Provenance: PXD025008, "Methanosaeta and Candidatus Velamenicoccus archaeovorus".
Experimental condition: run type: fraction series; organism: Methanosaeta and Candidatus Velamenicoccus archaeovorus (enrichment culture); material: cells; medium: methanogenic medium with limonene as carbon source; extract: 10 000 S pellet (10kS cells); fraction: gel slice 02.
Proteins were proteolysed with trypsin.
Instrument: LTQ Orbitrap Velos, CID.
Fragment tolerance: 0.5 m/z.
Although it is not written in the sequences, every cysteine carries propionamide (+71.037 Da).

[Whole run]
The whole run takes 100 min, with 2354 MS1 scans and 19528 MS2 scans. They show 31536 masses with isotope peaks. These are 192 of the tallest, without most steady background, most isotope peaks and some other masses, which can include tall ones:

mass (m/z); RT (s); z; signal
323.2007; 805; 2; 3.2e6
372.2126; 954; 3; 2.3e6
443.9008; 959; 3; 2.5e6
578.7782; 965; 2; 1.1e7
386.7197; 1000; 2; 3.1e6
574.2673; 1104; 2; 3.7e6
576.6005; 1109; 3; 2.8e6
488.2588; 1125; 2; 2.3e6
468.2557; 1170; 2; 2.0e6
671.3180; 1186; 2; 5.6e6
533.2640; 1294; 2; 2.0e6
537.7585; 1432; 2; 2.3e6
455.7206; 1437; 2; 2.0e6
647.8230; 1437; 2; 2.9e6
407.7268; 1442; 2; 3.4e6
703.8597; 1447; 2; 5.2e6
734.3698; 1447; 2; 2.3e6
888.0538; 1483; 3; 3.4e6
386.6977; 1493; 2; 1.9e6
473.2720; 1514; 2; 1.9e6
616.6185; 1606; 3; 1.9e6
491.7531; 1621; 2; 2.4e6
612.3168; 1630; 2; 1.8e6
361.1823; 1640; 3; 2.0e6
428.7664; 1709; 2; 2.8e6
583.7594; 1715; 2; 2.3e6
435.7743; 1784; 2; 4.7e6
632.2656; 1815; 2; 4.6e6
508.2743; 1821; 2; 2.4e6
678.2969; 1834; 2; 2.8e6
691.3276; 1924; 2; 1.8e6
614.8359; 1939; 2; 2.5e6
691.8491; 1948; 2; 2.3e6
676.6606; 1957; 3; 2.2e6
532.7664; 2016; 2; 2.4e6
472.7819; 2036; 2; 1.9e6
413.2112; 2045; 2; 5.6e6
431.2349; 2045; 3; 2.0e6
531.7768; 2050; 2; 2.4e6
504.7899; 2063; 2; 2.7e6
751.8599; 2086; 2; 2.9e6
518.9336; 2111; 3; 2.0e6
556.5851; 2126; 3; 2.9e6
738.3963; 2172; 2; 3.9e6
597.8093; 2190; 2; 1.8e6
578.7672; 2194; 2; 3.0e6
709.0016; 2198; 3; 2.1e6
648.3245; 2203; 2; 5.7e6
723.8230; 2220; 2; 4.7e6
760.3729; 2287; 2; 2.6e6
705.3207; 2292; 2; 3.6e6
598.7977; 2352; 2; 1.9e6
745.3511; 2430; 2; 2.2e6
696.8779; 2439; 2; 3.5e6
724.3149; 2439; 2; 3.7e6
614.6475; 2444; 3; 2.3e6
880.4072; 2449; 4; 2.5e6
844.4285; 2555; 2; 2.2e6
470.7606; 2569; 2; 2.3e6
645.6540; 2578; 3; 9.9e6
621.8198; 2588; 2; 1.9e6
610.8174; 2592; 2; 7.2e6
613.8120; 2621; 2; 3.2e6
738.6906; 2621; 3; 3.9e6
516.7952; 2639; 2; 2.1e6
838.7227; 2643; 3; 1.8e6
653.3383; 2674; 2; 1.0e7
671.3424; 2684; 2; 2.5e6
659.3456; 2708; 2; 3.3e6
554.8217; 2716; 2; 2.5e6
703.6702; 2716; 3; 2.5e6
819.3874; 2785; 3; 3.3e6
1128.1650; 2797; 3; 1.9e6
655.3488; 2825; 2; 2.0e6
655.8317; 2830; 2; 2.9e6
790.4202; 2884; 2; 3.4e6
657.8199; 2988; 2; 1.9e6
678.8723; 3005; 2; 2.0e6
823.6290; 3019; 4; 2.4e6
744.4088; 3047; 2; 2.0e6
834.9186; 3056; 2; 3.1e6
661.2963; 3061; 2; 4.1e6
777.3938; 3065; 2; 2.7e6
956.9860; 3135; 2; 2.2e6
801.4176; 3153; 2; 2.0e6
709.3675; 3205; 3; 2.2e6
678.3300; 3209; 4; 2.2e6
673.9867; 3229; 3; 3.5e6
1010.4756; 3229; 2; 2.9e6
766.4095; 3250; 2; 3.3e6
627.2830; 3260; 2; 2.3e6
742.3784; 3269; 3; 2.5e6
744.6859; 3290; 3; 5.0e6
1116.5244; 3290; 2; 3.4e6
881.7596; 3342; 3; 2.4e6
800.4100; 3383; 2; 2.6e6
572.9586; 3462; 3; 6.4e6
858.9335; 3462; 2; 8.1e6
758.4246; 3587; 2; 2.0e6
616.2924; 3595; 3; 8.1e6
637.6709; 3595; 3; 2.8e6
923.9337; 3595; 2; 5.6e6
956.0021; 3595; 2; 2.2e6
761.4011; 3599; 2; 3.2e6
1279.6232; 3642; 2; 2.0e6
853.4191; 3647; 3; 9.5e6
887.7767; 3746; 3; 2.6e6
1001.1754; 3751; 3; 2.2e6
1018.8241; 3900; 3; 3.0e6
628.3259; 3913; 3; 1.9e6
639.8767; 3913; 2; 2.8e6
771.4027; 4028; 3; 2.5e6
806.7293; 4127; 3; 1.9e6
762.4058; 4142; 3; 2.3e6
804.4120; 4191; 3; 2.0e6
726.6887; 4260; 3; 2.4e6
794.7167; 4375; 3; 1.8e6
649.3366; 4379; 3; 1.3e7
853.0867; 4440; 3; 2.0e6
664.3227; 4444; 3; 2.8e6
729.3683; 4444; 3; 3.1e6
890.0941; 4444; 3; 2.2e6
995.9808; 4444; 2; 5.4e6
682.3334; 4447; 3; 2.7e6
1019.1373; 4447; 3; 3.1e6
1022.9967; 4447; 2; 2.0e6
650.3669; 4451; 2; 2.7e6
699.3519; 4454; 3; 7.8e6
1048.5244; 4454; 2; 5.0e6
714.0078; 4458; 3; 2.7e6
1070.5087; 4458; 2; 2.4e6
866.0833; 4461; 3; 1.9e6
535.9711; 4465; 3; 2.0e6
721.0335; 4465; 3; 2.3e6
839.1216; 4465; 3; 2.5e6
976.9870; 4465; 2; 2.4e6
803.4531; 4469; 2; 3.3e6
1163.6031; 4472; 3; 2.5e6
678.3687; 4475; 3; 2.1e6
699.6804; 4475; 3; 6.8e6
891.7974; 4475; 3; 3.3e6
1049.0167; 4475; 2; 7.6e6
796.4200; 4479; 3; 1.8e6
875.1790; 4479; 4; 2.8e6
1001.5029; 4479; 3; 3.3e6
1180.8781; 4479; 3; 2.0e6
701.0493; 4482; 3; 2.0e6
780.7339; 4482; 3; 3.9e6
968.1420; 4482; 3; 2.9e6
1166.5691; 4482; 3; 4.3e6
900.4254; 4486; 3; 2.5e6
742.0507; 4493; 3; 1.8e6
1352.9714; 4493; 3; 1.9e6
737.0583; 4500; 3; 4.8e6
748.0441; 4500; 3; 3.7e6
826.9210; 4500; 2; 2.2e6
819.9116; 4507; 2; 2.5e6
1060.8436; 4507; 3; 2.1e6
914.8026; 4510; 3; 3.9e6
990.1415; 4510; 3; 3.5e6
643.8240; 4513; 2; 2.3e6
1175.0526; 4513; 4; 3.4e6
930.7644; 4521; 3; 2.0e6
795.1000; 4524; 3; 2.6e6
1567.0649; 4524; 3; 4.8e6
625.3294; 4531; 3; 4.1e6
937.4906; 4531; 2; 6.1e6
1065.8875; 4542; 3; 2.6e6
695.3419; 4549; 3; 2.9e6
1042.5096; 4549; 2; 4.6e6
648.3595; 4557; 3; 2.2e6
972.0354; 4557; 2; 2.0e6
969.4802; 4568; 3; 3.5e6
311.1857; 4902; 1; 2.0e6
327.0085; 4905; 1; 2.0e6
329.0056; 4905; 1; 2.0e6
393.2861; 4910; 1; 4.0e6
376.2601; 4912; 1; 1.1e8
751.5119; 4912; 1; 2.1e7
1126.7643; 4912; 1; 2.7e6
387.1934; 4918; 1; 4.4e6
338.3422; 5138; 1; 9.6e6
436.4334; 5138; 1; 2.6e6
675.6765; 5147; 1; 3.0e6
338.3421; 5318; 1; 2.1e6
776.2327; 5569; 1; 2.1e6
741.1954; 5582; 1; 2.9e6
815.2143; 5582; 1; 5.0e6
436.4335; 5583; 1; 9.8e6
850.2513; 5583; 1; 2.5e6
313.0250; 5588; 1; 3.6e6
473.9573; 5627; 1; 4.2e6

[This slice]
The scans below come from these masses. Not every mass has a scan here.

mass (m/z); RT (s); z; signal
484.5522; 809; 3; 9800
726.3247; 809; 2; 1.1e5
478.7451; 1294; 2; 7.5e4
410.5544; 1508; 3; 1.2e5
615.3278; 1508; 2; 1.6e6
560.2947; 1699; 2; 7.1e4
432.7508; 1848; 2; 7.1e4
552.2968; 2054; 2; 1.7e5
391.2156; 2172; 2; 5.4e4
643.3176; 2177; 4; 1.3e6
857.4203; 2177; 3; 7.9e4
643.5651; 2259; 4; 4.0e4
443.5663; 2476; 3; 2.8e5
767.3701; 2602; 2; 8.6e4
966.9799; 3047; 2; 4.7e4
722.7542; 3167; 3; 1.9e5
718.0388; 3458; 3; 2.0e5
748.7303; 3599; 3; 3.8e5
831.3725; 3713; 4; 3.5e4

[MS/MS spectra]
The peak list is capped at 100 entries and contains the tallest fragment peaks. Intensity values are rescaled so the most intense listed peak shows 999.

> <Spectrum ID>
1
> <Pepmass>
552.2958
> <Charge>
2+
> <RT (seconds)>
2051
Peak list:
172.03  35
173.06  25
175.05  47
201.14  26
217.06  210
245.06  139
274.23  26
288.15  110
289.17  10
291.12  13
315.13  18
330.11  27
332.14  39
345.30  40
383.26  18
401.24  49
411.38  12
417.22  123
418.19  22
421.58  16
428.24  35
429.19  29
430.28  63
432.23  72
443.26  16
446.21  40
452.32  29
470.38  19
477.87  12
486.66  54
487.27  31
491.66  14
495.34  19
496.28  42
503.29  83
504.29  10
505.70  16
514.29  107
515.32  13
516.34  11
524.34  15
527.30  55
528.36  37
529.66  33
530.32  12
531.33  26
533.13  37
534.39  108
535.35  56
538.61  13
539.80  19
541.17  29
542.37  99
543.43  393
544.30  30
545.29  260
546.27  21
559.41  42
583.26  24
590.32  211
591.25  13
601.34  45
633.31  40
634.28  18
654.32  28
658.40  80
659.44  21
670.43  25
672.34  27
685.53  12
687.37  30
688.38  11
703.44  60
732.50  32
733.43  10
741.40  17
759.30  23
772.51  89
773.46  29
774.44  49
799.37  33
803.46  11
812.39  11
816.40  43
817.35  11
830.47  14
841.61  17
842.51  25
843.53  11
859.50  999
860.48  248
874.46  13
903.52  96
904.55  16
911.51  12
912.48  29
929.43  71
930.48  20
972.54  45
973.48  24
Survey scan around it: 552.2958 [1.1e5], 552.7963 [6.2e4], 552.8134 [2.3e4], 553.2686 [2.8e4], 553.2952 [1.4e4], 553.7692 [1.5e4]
Peak labels:
175.05 y1 +R
288.15 y2 +I
417.22 y3 +E
545.29 y4 +Q
658.40 y5 +I
772.51 y6 +N
859.50 y7 +S
972.54 y8 +I
245.06 b2 +MI
332.14 b3 +S
446.21 b4 +N
559.41 b5 +I
687.37 b6 +Q
816.40 b7 +E
929.43 b8 +I
527.30 y4-H2O
842.51 y7-NH3
428.24 b4-H2O
541.17 b5-H2O
542.37 b5-NH3
799.37 b7-NH3
912.48 b8-NH3
217.06 a2
531.33 a5
543.43 prec-H2O^2
546.27 y4 M+1
659.44 y5 M+1
688.38 b6 M+1
773.46 y6 M+1
817.35 b7 M+1
843.53 y7-NH3 M+1
860.48 y7 M+1
930.48 b8 M+1
973.48 y8 M+1
Best candidate: MISNIQEIR
Conf.: secure, 99%

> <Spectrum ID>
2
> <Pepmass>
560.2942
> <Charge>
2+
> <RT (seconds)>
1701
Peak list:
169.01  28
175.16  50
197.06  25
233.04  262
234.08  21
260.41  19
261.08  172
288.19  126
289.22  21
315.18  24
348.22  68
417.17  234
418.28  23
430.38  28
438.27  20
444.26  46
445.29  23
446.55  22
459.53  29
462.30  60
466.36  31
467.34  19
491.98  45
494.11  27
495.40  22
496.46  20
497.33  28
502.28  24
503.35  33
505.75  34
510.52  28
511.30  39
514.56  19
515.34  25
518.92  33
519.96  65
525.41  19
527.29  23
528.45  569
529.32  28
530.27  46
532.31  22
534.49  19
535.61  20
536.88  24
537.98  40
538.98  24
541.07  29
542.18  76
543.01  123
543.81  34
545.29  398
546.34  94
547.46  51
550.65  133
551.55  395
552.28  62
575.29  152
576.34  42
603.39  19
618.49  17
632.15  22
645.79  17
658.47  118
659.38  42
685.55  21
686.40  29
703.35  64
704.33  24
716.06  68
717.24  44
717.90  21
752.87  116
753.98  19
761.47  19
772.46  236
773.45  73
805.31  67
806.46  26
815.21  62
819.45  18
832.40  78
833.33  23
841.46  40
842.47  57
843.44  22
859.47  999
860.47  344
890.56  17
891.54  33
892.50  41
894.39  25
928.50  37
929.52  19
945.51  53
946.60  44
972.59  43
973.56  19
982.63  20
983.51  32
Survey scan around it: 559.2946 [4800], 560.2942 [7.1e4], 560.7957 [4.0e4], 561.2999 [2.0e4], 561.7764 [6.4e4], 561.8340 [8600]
Relative to scan 1, the neutral mass is about 16.00 Da heavier. The peaks in common include scan 1's y1, y2, y3, y4, y5, y6, y7 and y8. Shifted by that mass: scan 1's b2 to 261.08, b3 to 348.22, b4 to 462.30, b5 to 575.29, b6 to 703.35.
Peak labels:
175.16 y1 +R
288.19 y2 +I
417.17 y3 +E
545.29 y4 +Q
658.47 y5 +I
772.46 y6 +N
859.47 y7 +S
972.59 y8 +I
261.08 b2 +M[Oxidation]I
348.22 b3 +S
462.30 b4 +N
575.29 b5 +I
703.35 b6 +Q
832.40 b7 +E
945.51 b8 +I
527.29 y4-H2O
841.46 y7-H2O
842.47 y7-NH3
444.26 b4-H2O
686.40 b6-NH3
928.50 b8-NH3
233.04 a2
551.55 prec-H2O^2
418.28 y3 M+1
546.34 y4 M+1
576.34 b5 M+1
659.38 y5 M+1
704.33 b6 M+1
773.45 y6 M+1
833.33 b7 M+1
843.44 y7-NH3 M+1
860.47 y7 M+1
929.52 b8-NH3 M+1
973.56 y8 M+1
Best candidate: M[Oxidation]ISNIQEIR
Conf.: secure, 99%

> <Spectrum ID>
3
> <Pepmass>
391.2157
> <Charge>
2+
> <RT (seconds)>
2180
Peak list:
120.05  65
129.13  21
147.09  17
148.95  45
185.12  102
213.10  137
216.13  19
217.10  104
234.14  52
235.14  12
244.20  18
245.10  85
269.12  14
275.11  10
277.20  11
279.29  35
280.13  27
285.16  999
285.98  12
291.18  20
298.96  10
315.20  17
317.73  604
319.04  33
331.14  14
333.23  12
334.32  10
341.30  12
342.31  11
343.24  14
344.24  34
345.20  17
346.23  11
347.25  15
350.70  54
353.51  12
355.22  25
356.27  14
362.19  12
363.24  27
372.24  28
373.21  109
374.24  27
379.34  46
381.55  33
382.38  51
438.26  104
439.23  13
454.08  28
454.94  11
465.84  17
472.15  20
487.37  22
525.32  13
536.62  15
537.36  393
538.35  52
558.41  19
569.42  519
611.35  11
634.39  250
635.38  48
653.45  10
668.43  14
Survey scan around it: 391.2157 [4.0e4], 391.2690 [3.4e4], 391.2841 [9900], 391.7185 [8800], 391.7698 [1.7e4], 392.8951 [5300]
Peak labels:
291.18 y3 +SGK
438.26 y4 +F
537.36 y5 +V
634.39 y6 +P
317.73 y6^2
245.10 b2 +FP
344.24 b3 +V
635.38 b6 +FSG
129.13 y1-H2O
217.10 a2
382.38 prec-H2O^2
439.23 y4 M+1
538.35 y5 M+1
Best candidate: FPVFSGK
Conf.: probable, 95%

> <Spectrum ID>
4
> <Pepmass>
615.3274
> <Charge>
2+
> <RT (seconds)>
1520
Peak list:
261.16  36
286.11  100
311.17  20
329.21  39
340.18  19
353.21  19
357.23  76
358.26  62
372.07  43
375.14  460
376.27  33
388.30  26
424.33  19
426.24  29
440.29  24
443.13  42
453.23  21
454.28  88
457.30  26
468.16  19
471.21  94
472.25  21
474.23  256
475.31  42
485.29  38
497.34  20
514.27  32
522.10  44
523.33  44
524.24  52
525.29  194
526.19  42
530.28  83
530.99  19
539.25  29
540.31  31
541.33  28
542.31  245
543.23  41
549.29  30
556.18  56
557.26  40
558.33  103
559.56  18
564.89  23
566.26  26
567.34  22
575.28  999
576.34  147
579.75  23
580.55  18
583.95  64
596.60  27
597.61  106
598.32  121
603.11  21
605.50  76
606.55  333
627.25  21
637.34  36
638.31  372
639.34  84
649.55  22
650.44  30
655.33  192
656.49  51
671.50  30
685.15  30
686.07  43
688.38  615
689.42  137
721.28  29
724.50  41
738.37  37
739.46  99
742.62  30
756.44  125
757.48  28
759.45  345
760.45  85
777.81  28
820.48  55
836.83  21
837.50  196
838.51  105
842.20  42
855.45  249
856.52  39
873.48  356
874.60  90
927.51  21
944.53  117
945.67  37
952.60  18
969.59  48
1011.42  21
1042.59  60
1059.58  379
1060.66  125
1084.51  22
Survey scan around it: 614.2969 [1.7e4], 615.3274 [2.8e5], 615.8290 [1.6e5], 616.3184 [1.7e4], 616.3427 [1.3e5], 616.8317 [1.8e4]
Peak labels:
261.16 y2 +NK
375.14 y3 +N
474.23 y4 +V
575.28 y5 +T
688.38 y6 +I
759.45 y7 +A
873.48 y8 +N
944.53 y9 +A
1059.58 y10 +D
530.28 y10^2
286.11 b3 +AVD
471.21 b5 +AN
542.31 b6 +A
655.33 b7 +I
756.44 b8 +T
855.45 b9 +V
969.59 b10 +N
558.33 y5-NH3
927.51 y9-NH3
453.23 b5-H2O
454.28 b5-NH3
524.24 b6-H2O
525.29 b6-NH3
637.34 b7-H2O
638.31 b7-NH3
738.37 b8-H2O
837.50 b9-H2O
329.21 a4
443.13 a5
514.27 a6
606.55 prec-H2O^2
376.27 y3 M+1
472.25 b5 M+1
475.31 y4 M+1
526.19 b6-NH3 M+1
543.23 b6 M+1
576.34 y5 M+1
639.34 b7-NH3 M+1
656.49 b7 M+1
689.42 y6 M+1
757.48 b8 M+1
760.45 y7 M+1
838.51 b9-H2O M+1
874.60 y8 M+1
945.67 y9 M+1
1060.66 y10 M+1
Best candidate: AVDANAITVNNK
Conf.: secure, 99%

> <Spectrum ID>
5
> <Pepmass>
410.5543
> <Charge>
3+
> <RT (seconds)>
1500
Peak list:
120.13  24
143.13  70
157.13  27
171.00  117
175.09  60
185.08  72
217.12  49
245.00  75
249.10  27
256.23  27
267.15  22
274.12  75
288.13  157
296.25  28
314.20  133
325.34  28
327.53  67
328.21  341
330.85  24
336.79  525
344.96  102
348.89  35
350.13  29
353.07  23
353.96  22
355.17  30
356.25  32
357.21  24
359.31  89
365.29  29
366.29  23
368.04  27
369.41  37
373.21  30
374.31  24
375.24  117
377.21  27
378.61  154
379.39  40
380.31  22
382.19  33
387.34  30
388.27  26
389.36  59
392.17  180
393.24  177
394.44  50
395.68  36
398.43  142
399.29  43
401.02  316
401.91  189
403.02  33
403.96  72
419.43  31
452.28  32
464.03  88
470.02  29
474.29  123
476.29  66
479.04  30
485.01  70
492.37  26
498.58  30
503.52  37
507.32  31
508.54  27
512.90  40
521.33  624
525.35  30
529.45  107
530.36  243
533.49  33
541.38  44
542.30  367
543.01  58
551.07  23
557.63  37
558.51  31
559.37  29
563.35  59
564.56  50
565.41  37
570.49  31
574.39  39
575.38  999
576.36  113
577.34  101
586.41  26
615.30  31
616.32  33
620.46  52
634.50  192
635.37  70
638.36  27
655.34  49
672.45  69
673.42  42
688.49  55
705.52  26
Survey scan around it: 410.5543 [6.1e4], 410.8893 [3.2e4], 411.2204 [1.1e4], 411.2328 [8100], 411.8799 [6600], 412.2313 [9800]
The same neutral mass as scan 4, in a different charge state and at about the same time. The peaks in common include that scan's b7, y3, y4, y5, y6 and y10^2.
Peak labels:
375.24 y3 +NNK
474.29 y4 +V
575.38 y5 +T
288.13 y5^2
688.49 y6 +I
344.96 y6^2
530.36 y10^2
171.00 b2 +AV
655.34 b7
328.21 b7^2
378.61 b8^2 +T
464.03 y9-H2O^2
521.33 y10-H2O^2
542.30 b6 or b11^2
576.36 y5 M+1
Best candidate: AVDANAITVNNK
Conf.: secure, 99%

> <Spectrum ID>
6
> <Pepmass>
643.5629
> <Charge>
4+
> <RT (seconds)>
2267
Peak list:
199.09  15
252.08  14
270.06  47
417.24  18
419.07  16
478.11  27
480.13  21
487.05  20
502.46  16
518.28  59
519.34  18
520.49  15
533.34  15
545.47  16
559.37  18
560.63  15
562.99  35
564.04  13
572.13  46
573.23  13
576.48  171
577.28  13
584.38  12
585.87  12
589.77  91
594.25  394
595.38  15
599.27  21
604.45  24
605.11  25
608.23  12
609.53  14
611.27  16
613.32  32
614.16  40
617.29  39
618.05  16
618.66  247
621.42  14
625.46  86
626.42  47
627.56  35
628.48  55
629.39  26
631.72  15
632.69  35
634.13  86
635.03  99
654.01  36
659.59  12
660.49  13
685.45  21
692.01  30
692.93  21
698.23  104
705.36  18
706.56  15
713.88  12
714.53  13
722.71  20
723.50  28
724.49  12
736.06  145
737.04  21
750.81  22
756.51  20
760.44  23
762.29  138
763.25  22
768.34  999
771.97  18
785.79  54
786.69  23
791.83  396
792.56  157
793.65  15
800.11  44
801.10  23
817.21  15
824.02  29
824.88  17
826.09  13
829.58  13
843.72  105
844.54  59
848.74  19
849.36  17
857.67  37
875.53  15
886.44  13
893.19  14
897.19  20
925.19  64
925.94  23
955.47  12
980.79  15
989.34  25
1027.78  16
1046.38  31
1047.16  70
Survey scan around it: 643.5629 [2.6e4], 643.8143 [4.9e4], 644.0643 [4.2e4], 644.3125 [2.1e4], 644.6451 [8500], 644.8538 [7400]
Peak labels:
518.28 y4
760.44 y6 +LE
736.06 y12^2
843.72 y14^2 +SQ
925.19 y15^2 +Y
698.23 y17^3 +N[Deamidated]Q
768.34 y19^3 +PI
791.83 y20^3 +A
270.06 b3 +TPA
480.13 b5 +PI
723.50 b7 +N[Deamidated]Q
762.29 y19-H2O^3
519.34 y4 M+1
724.49 b7 M+1
Best candidate: TPAPIN[Deamidated]QYSQSEHNKDLETLER
Conf.: favoured, 75%
Runners-up: TPAPINQ[Deamidated]YSQSEHNKDLETLER (outside chance, 15%)
Too few site-determining ions to place the modification firmly.

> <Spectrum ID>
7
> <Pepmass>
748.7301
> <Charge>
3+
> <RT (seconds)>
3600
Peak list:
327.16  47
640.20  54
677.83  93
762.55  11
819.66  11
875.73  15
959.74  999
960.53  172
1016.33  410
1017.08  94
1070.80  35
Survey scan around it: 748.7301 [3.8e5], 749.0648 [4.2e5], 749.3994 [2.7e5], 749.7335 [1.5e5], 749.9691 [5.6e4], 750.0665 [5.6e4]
Peak labels:
959.74 y18^2
1016.33 y19^2 +I
677.83 y19^3
327.16 b3 +NVI
Best candidate: NVIPALIAEGQGDKGGIYWSR
Conf.: uncertain, 60%

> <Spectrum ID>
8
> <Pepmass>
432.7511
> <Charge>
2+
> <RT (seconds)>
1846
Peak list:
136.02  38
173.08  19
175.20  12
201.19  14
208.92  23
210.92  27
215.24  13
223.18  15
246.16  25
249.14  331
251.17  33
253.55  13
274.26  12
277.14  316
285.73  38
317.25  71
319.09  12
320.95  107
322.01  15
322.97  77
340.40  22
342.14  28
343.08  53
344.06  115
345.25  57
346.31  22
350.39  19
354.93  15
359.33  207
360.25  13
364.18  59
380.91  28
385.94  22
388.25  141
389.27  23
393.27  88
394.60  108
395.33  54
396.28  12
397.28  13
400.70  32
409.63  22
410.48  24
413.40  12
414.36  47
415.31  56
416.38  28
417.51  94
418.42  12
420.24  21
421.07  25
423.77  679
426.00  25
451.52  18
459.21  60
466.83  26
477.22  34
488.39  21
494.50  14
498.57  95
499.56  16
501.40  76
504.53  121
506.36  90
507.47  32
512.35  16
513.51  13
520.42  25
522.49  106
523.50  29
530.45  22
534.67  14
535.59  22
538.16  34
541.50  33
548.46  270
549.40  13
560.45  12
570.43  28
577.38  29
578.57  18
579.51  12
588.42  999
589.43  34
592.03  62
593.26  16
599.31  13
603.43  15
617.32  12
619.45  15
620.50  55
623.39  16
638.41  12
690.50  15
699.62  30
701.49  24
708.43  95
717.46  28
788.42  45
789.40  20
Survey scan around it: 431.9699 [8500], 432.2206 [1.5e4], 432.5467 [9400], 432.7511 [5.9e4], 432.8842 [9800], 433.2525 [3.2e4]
Peak labels:
246.16 y2 +AR
317.25 y3 +A
388.25 y4 +A
501.40 y5 +L
588.42 y6 +S
701.49 y7 +L
277.14 b2 +YL
364.18 b3 +S
548.46 b5 +LA
570.43 y6-H2O
249.14 a2
423.77 prec-H2O^2
389.27 y4 M+1
549.40 b5 M+1
589.43 y6 M+1
Best candidate: YLSLAAAR
Conf.: secure, 99%

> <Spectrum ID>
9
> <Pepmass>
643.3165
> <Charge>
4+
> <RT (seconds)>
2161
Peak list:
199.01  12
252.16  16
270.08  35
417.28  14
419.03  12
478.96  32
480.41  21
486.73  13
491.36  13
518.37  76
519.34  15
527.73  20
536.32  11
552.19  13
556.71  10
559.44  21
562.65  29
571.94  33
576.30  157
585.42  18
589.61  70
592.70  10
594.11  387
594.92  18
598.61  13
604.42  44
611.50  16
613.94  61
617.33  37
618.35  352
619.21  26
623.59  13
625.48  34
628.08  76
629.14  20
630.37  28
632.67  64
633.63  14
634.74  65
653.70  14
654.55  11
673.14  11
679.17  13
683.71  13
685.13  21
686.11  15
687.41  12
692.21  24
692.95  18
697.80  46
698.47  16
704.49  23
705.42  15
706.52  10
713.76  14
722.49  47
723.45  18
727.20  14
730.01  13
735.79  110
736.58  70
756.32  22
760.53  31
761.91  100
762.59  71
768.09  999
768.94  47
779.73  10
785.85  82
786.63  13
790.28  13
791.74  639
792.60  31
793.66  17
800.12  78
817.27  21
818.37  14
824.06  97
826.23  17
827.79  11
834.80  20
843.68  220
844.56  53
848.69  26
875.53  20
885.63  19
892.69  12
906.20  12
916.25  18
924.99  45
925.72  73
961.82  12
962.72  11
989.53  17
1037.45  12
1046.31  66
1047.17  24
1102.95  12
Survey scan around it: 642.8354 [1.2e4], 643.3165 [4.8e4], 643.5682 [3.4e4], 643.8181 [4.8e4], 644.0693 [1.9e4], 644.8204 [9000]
Peak labels:
518.37 y4
760.53 y6 +LE
875.53 y7 +D
800.12 y13^2
843.68 y14^2 +S
924.99 y15^2 +Y
1046.31 y17^2 +NQ
768.09 y19^3 +PI
791.74 y20^3 +A
824.06 y21^3 +P
270.08 b3 +TPA
480.41 b5 +PI
722.49 b7 +NQ
848.69 b15^2
630.37 y5-NH3
761.91 y19-H2O^3
576.30 b6-H2O
704.49 b7-H2O
594.11 b11^2 or b6
735.79 y12^2 or y18^3
785.85 y20-H2O^3 or y20-NH3^3
519.34 y4 M+1
723.45 b7 M+1
Best candidate: TPAPINQYSQSEHNKDLETLER
Conf.: secure, 99%

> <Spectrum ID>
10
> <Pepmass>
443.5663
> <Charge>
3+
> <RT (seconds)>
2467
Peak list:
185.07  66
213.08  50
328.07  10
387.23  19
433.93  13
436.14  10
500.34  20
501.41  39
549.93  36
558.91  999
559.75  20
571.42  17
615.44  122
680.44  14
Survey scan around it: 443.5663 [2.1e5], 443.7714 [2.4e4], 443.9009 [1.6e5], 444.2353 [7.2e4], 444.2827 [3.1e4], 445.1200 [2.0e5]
Peak labels:
501.41 y8^2
558.91 y9^2 +D
615.44 y10^2 +I
213.08 b2 +VI
549.93 y9-H2O^2
185.07 a2
Best candidate: VIDIWTHTTDK
Conf.: probable, 90%

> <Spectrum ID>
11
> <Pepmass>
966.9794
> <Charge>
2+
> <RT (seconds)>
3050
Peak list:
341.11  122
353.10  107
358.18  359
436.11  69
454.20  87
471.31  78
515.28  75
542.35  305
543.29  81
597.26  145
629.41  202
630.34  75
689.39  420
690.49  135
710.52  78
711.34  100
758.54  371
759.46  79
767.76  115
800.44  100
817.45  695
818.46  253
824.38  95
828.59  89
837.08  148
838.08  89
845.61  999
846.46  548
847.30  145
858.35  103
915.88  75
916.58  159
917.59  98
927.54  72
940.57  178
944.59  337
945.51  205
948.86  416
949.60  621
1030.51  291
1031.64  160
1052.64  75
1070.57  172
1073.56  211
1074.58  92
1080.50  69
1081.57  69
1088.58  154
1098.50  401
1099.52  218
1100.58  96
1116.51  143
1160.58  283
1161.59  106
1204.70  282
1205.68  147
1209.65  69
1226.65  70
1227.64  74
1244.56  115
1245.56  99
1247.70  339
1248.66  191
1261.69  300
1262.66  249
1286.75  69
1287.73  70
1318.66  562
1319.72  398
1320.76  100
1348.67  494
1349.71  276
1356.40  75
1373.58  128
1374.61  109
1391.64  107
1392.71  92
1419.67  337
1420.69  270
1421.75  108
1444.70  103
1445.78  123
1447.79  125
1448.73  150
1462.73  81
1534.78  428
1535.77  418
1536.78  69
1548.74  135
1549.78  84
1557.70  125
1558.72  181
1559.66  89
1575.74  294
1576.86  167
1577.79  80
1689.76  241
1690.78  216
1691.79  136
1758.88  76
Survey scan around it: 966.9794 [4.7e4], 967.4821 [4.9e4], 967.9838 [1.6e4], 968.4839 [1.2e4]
Peak labels:
358.18 y3 +NPK
471.31 y4 +I
542.35 y5 +A
689.39 y6 +F
817.45 y7 +Q
916.58 y8 +V
1030.51 y9 +N
1204.70 y10 +C
1261.69 y11 +G
1318.66 y12 +G
1419.67 y13 +T
710.52 y13^2
1534.78 y14 +D
1690.78 y16 +GV
1116.51 b11
1244.56 b12 +Q
1391.64 b13 +F
1462.73 b14 +A
1575.74 b15 +I
1689.76 b16 +N
800.44 y7-NH3
597.26 b6-H2O
711.34 b8-H2O
1098.50 b11-H2O
1226.65 b12-H2O
1227.64 b12-NH3
1373.58 b13-H2O
1444.70 b14-H2O
1557.70 b15-H2O
1558.72 b15-NH3
1758.88 a17
543.29 y5 M+1
690.49 y6 M+1
818.46 y7 M+1
917.59 y8 M+1
1031.64 y9 M+1
1099.52 b11-H2O M+1
1205.68 y10 M+1
1245.56 b12 M+1
1262.66 y11 M+1
1319.72 y12 M+1
1392.71 b13 M+1
1420.69 y13 M+1
1535.77 y14 M+1
1559.66 b15-NH3 M+1
1576.86 b15 M+1
1691.79 y16 M+1
Best candidate: EIGVDTGGCNVQFAINPK
Conf.: secure, 99%

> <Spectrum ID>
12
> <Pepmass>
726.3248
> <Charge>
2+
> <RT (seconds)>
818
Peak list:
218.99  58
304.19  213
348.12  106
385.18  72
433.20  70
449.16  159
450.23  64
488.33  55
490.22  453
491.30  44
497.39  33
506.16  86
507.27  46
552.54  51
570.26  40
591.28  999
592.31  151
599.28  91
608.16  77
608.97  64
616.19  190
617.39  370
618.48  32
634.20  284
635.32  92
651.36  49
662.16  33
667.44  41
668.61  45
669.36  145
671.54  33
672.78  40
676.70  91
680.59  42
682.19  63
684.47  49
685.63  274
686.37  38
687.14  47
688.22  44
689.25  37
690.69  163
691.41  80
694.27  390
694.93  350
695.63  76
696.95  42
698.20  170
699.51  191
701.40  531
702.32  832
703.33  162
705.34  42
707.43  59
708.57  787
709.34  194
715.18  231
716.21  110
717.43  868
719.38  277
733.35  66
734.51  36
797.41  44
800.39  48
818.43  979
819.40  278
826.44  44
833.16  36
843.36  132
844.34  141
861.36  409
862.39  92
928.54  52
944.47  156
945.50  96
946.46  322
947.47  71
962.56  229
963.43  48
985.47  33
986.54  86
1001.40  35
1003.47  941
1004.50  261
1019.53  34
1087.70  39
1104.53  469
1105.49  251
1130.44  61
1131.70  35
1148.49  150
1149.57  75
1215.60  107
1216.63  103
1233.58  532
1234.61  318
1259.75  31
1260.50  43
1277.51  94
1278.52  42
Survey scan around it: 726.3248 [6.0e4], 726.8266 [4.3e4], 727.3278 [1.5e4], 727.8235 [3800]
Peak labels:
304.19 y2 +ER
433.20 y3 +E
490.22 y4 +G
591.28 y5 +T
719.38 y6 +Q
818.43 y7 +V
946.46 y8 +Q
1003.47 y9 +G
1104.53 y10 +T
1233.58 y11 +E
617.39 y11^2
218.99 b2 +AM[Oxidation]
348.12 b3 +E
449.16 b4 +T
506.16 b5 +G
634.20 b6 +Q
733.35 b7 +V
861.36 b8 +Q
962.56 b9 +T
1019.53 b10 +G
1148.49 b11 +E
1277.51 b12 +E
702.32 y6-NH3
800.39 y7-H2O
928.54 y8-H2O
985.47 y9-H2O
986.54 y9-NH3
1215.60 y11-H2O
488.33 b5-H2O
616.19 b6-H2O
843.36 b8-H2O
844.34 b8-NH3
944.47 b9-H2O
1001.40 b10-H2O
1130.44 b11-H2O
1260.50 b12-NH3
705.34 a7
717.43 prec-H2O^2
450.23 b4 M+1
491.30 y4 M+1
592.31 y5 M+1
635.32 b6 M+1
703.33 y6-NH3 M+1
734.51 b7 M+1
819.40 y7 M+1
862.39 b8 M+1
945.50 b9-H2O M+1
947.47 y8 M+1
963.43 b9 M+1
1004.50 y9 M+1
1105.49 y10 M+1
1149.57 b11 M+1
1234.61 y11 M+1
1278.52 b12 M+1
Best candidate: AM[Oxidation]ETGQVQTGEER
Conf.: secure, 99%

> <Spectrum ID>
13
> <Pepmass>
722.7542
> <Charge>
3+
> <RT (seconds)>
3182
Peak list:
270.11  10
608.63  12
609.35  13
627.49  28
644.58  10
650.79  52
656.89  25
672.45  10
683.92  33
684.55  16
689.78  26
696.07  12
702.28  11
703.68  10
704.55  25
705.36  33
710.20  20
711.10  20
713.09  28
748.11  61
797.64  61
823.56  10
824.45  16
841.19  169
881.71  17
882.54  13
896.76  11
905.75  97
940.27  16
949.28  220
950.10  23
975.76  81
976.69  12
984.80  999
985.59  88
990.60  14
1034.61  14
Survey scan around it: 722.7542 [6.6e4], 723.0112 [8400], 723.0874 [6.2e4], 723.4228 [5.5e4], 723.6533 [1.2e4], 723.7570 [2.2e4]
Peak labels:
627.49 y13^2
748.11 y15^2 +QL
797.64 y16^2 +V
841.19 y17^2 +S
905.75 y18^2 +E
949.28 y19^2 +S
984.80 y20^2 +A
656.89 y20^3
689.78 y21^3 +V
975.76 y20-H2O^2
Best candidate: VVASESVQLGGALAAQTVLKPK
Conf.: probable, 90%

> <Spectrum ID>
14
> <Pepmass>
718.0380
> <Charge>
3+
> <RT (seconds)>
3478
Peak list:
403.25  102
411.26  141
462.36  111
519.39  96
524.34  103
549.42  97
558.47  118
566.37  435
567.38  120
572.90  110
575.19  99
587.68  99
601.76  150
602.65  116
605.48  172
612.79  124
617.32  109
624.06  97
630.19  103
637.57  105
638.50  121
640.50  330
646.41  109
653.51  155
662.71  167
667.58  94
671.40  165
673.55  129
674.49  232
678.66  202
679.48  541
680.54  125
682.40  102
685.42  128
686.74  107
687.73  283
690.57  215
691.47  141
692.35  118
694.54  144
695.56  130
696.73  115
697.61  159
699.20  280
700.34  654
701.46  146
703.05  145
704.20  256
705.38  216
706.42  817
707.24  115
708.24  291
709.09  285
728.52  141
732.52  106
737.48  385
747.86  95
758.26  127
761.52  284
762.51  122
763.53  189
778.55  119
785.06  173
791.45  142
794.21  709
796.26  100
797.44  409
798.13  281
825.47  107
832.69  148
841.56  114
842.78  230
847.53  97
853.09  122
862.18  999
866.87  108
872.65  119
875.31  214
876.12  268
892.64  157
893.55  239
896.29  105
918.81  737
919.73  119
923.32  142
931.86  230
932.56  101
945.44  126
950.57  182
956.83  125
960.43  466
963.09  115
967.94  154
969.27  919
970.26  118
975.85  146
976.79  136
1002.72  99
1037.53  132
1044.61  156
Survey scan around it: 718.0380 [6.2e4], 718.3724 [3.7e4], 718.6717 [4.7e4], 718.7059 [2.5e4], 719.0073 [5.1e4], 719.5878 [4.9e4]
Peak labels:
403.25 y3 +LDR
566.37 y4 +Y
679.48 y5 +L
778.55 y6 +V
893.55 y7 +D
950.57 y8 +G
1037.53 y9 +S
918.81 y17^2
1044.61 b10
558.47 b11^2 +A
737.48 b15^2
794.21 b16^2 +L
646.41 b6-H2O
761.52 b7 or y6-NH3
567.38 y4 M+1
680.54 y5 M+1
Best candidate: SLDPNHPVAIASGDVLYLDR
Conf.: secure, 99%

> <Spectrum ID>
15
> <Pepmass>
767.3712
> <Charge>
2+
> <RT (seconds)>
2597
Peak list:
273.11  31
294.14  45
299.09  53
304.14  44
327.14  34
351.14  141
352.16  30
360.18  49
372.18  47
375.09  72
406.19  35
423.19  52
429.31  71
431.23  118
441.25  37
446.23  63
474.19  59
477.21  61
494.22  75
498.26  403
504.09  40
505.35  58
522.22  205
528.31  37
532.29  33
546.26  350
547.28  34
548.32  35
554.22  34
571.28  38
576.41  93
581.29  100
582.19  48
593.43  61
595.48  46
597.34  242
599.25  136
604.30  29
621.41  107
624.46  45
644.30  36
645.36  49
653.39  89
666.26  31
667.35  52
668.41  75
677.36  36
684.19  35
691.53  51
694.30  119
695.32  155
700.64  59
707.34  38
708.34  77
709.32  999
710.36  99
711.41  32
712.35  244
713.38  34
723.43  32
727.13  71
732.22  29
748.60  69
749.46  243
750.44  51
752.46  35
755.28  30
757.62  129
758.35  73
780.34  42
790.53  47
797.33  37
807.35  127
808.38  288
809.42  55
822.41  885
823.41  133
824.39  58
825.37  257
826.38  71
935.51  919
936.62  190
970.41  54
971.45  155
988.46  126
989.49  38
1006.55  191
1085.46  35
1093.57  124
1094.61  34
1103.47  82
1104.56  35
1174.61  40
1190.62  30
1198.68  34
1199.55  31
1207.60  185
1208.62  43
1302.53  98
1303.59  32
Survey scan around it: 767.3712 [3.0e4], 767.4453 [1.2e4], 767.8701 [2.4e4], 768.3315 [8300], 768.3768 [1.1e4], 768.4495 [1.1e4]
Peak labels:
360.18 y3 +QGR
431.23 y4 +A
546.26 y5 +D
709.32 y6 +Y
822.41 y7 +L
935.51 y8 +L
1006.55 y9 +A
1093.57 y10 +S
1207.60 y11 +N
327.14 b2 +YY
441.25 b3 +N
599.25 b5 +SA
712.35 b6 +L
825.37 b7 +L
988.46 b8 +Y
1103.47 b9 +D
1174.61 b10 +A
1302.53 b11 +Q
1190.62 y11-NH3
423.19 b3-H2O
581.29 b5-H2O
694.30 b6-H2O
695.32 b6-NH3
807.35 b7-H2O
808.38 b7-NH3
970.41 b8-H2O
971.45 b8-NH3
1085.46 b9-H2O
299.09 a2
571.28 a5
710.36 y6 M+1
713.38 b6 M+1
809.42 b7-NH3 M+1
823.41 y7 M+1
826.38 b7 M+1
936.62 y8 M+1
1094.61 y10 M+1
1104.56 b9 M+1
1208.62 y11 M+1
1303.59 b11 M+1
Best candidate: YYNSALLYDAQGR
Conf.: secure, 99%

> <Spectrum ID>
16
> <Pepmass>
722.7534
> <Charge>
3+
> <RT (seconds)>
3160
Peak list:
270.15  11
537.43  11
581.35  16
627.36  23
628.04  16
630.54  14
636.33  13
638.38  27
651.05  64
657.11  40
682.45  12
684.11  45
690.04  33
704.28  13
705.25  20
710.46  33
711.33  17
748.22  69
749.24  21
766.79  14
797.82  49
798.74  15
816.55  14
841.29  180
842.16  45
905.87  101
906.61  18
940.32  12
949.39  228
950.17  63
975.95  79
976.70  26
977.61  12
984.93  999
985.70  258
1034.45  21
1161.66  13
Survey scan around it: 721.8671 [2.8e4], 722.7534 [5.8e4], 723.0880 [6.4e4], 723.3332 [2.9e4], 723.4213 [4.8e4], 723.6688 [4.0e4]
The same precursor as scan 13 and at about the same time. Shared peaks include that scan's y15^2, y16^2, y17^2, y18^2, y19^2, y20^2, y20^3 and y21^3.
Peak labels:
748.22 y15^2
797.82 y16^2 +V
841.29 y17^2 +S
905.87 y18^2 +E
949.39 y19^2 +S
984.93 y20^2 +A
657.11 y20^3
1034.45 y21^2 +V
690.04 y21^3
Best candidate: VVASESVQLGGALAAQTVLKPK
Conf.: probable, 90%

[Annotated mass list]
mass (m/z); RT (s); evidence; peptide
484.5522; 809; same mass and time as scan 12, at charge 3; AM[Oxidation]ETGQVQTGEER
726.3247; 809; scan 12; AM[Oxidation]ETGQVQTGEER
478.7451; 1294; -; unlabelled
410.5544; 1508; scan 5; AVDANAITVNNK
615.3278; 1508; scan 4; AVDANAITVNNK
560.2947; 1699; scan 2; M[Oxidation]ISNIQEIR
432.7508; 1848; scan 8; YLSLAAAR
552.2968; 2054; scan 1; MISNIQEIR
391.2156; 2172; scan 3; FPVFSGK
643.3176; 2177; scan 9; TPAPINQYSQSEHNKDLETLER
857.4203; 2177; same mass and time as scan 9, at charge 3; TPAPINQYSQSEHNKDLETLER
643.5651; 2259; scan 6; TPAPIN[Deamidated]QYSQSEHNKDLETLER (site uncertain)
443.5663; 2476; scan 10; VIDIWTHTTDK
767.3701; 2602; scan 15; YYNSALLYDAQGR
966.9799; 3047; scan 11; EIGVDTGGCNVQFAINPK
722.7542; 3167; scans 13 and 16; VVASESVQLGGALAAQTVLKPK
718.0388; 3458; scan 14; SLDPNHPVAIASGDVLYLDR
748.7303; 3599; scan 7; NVIPALIAEGQGDKGGIYWSR (uncertain)
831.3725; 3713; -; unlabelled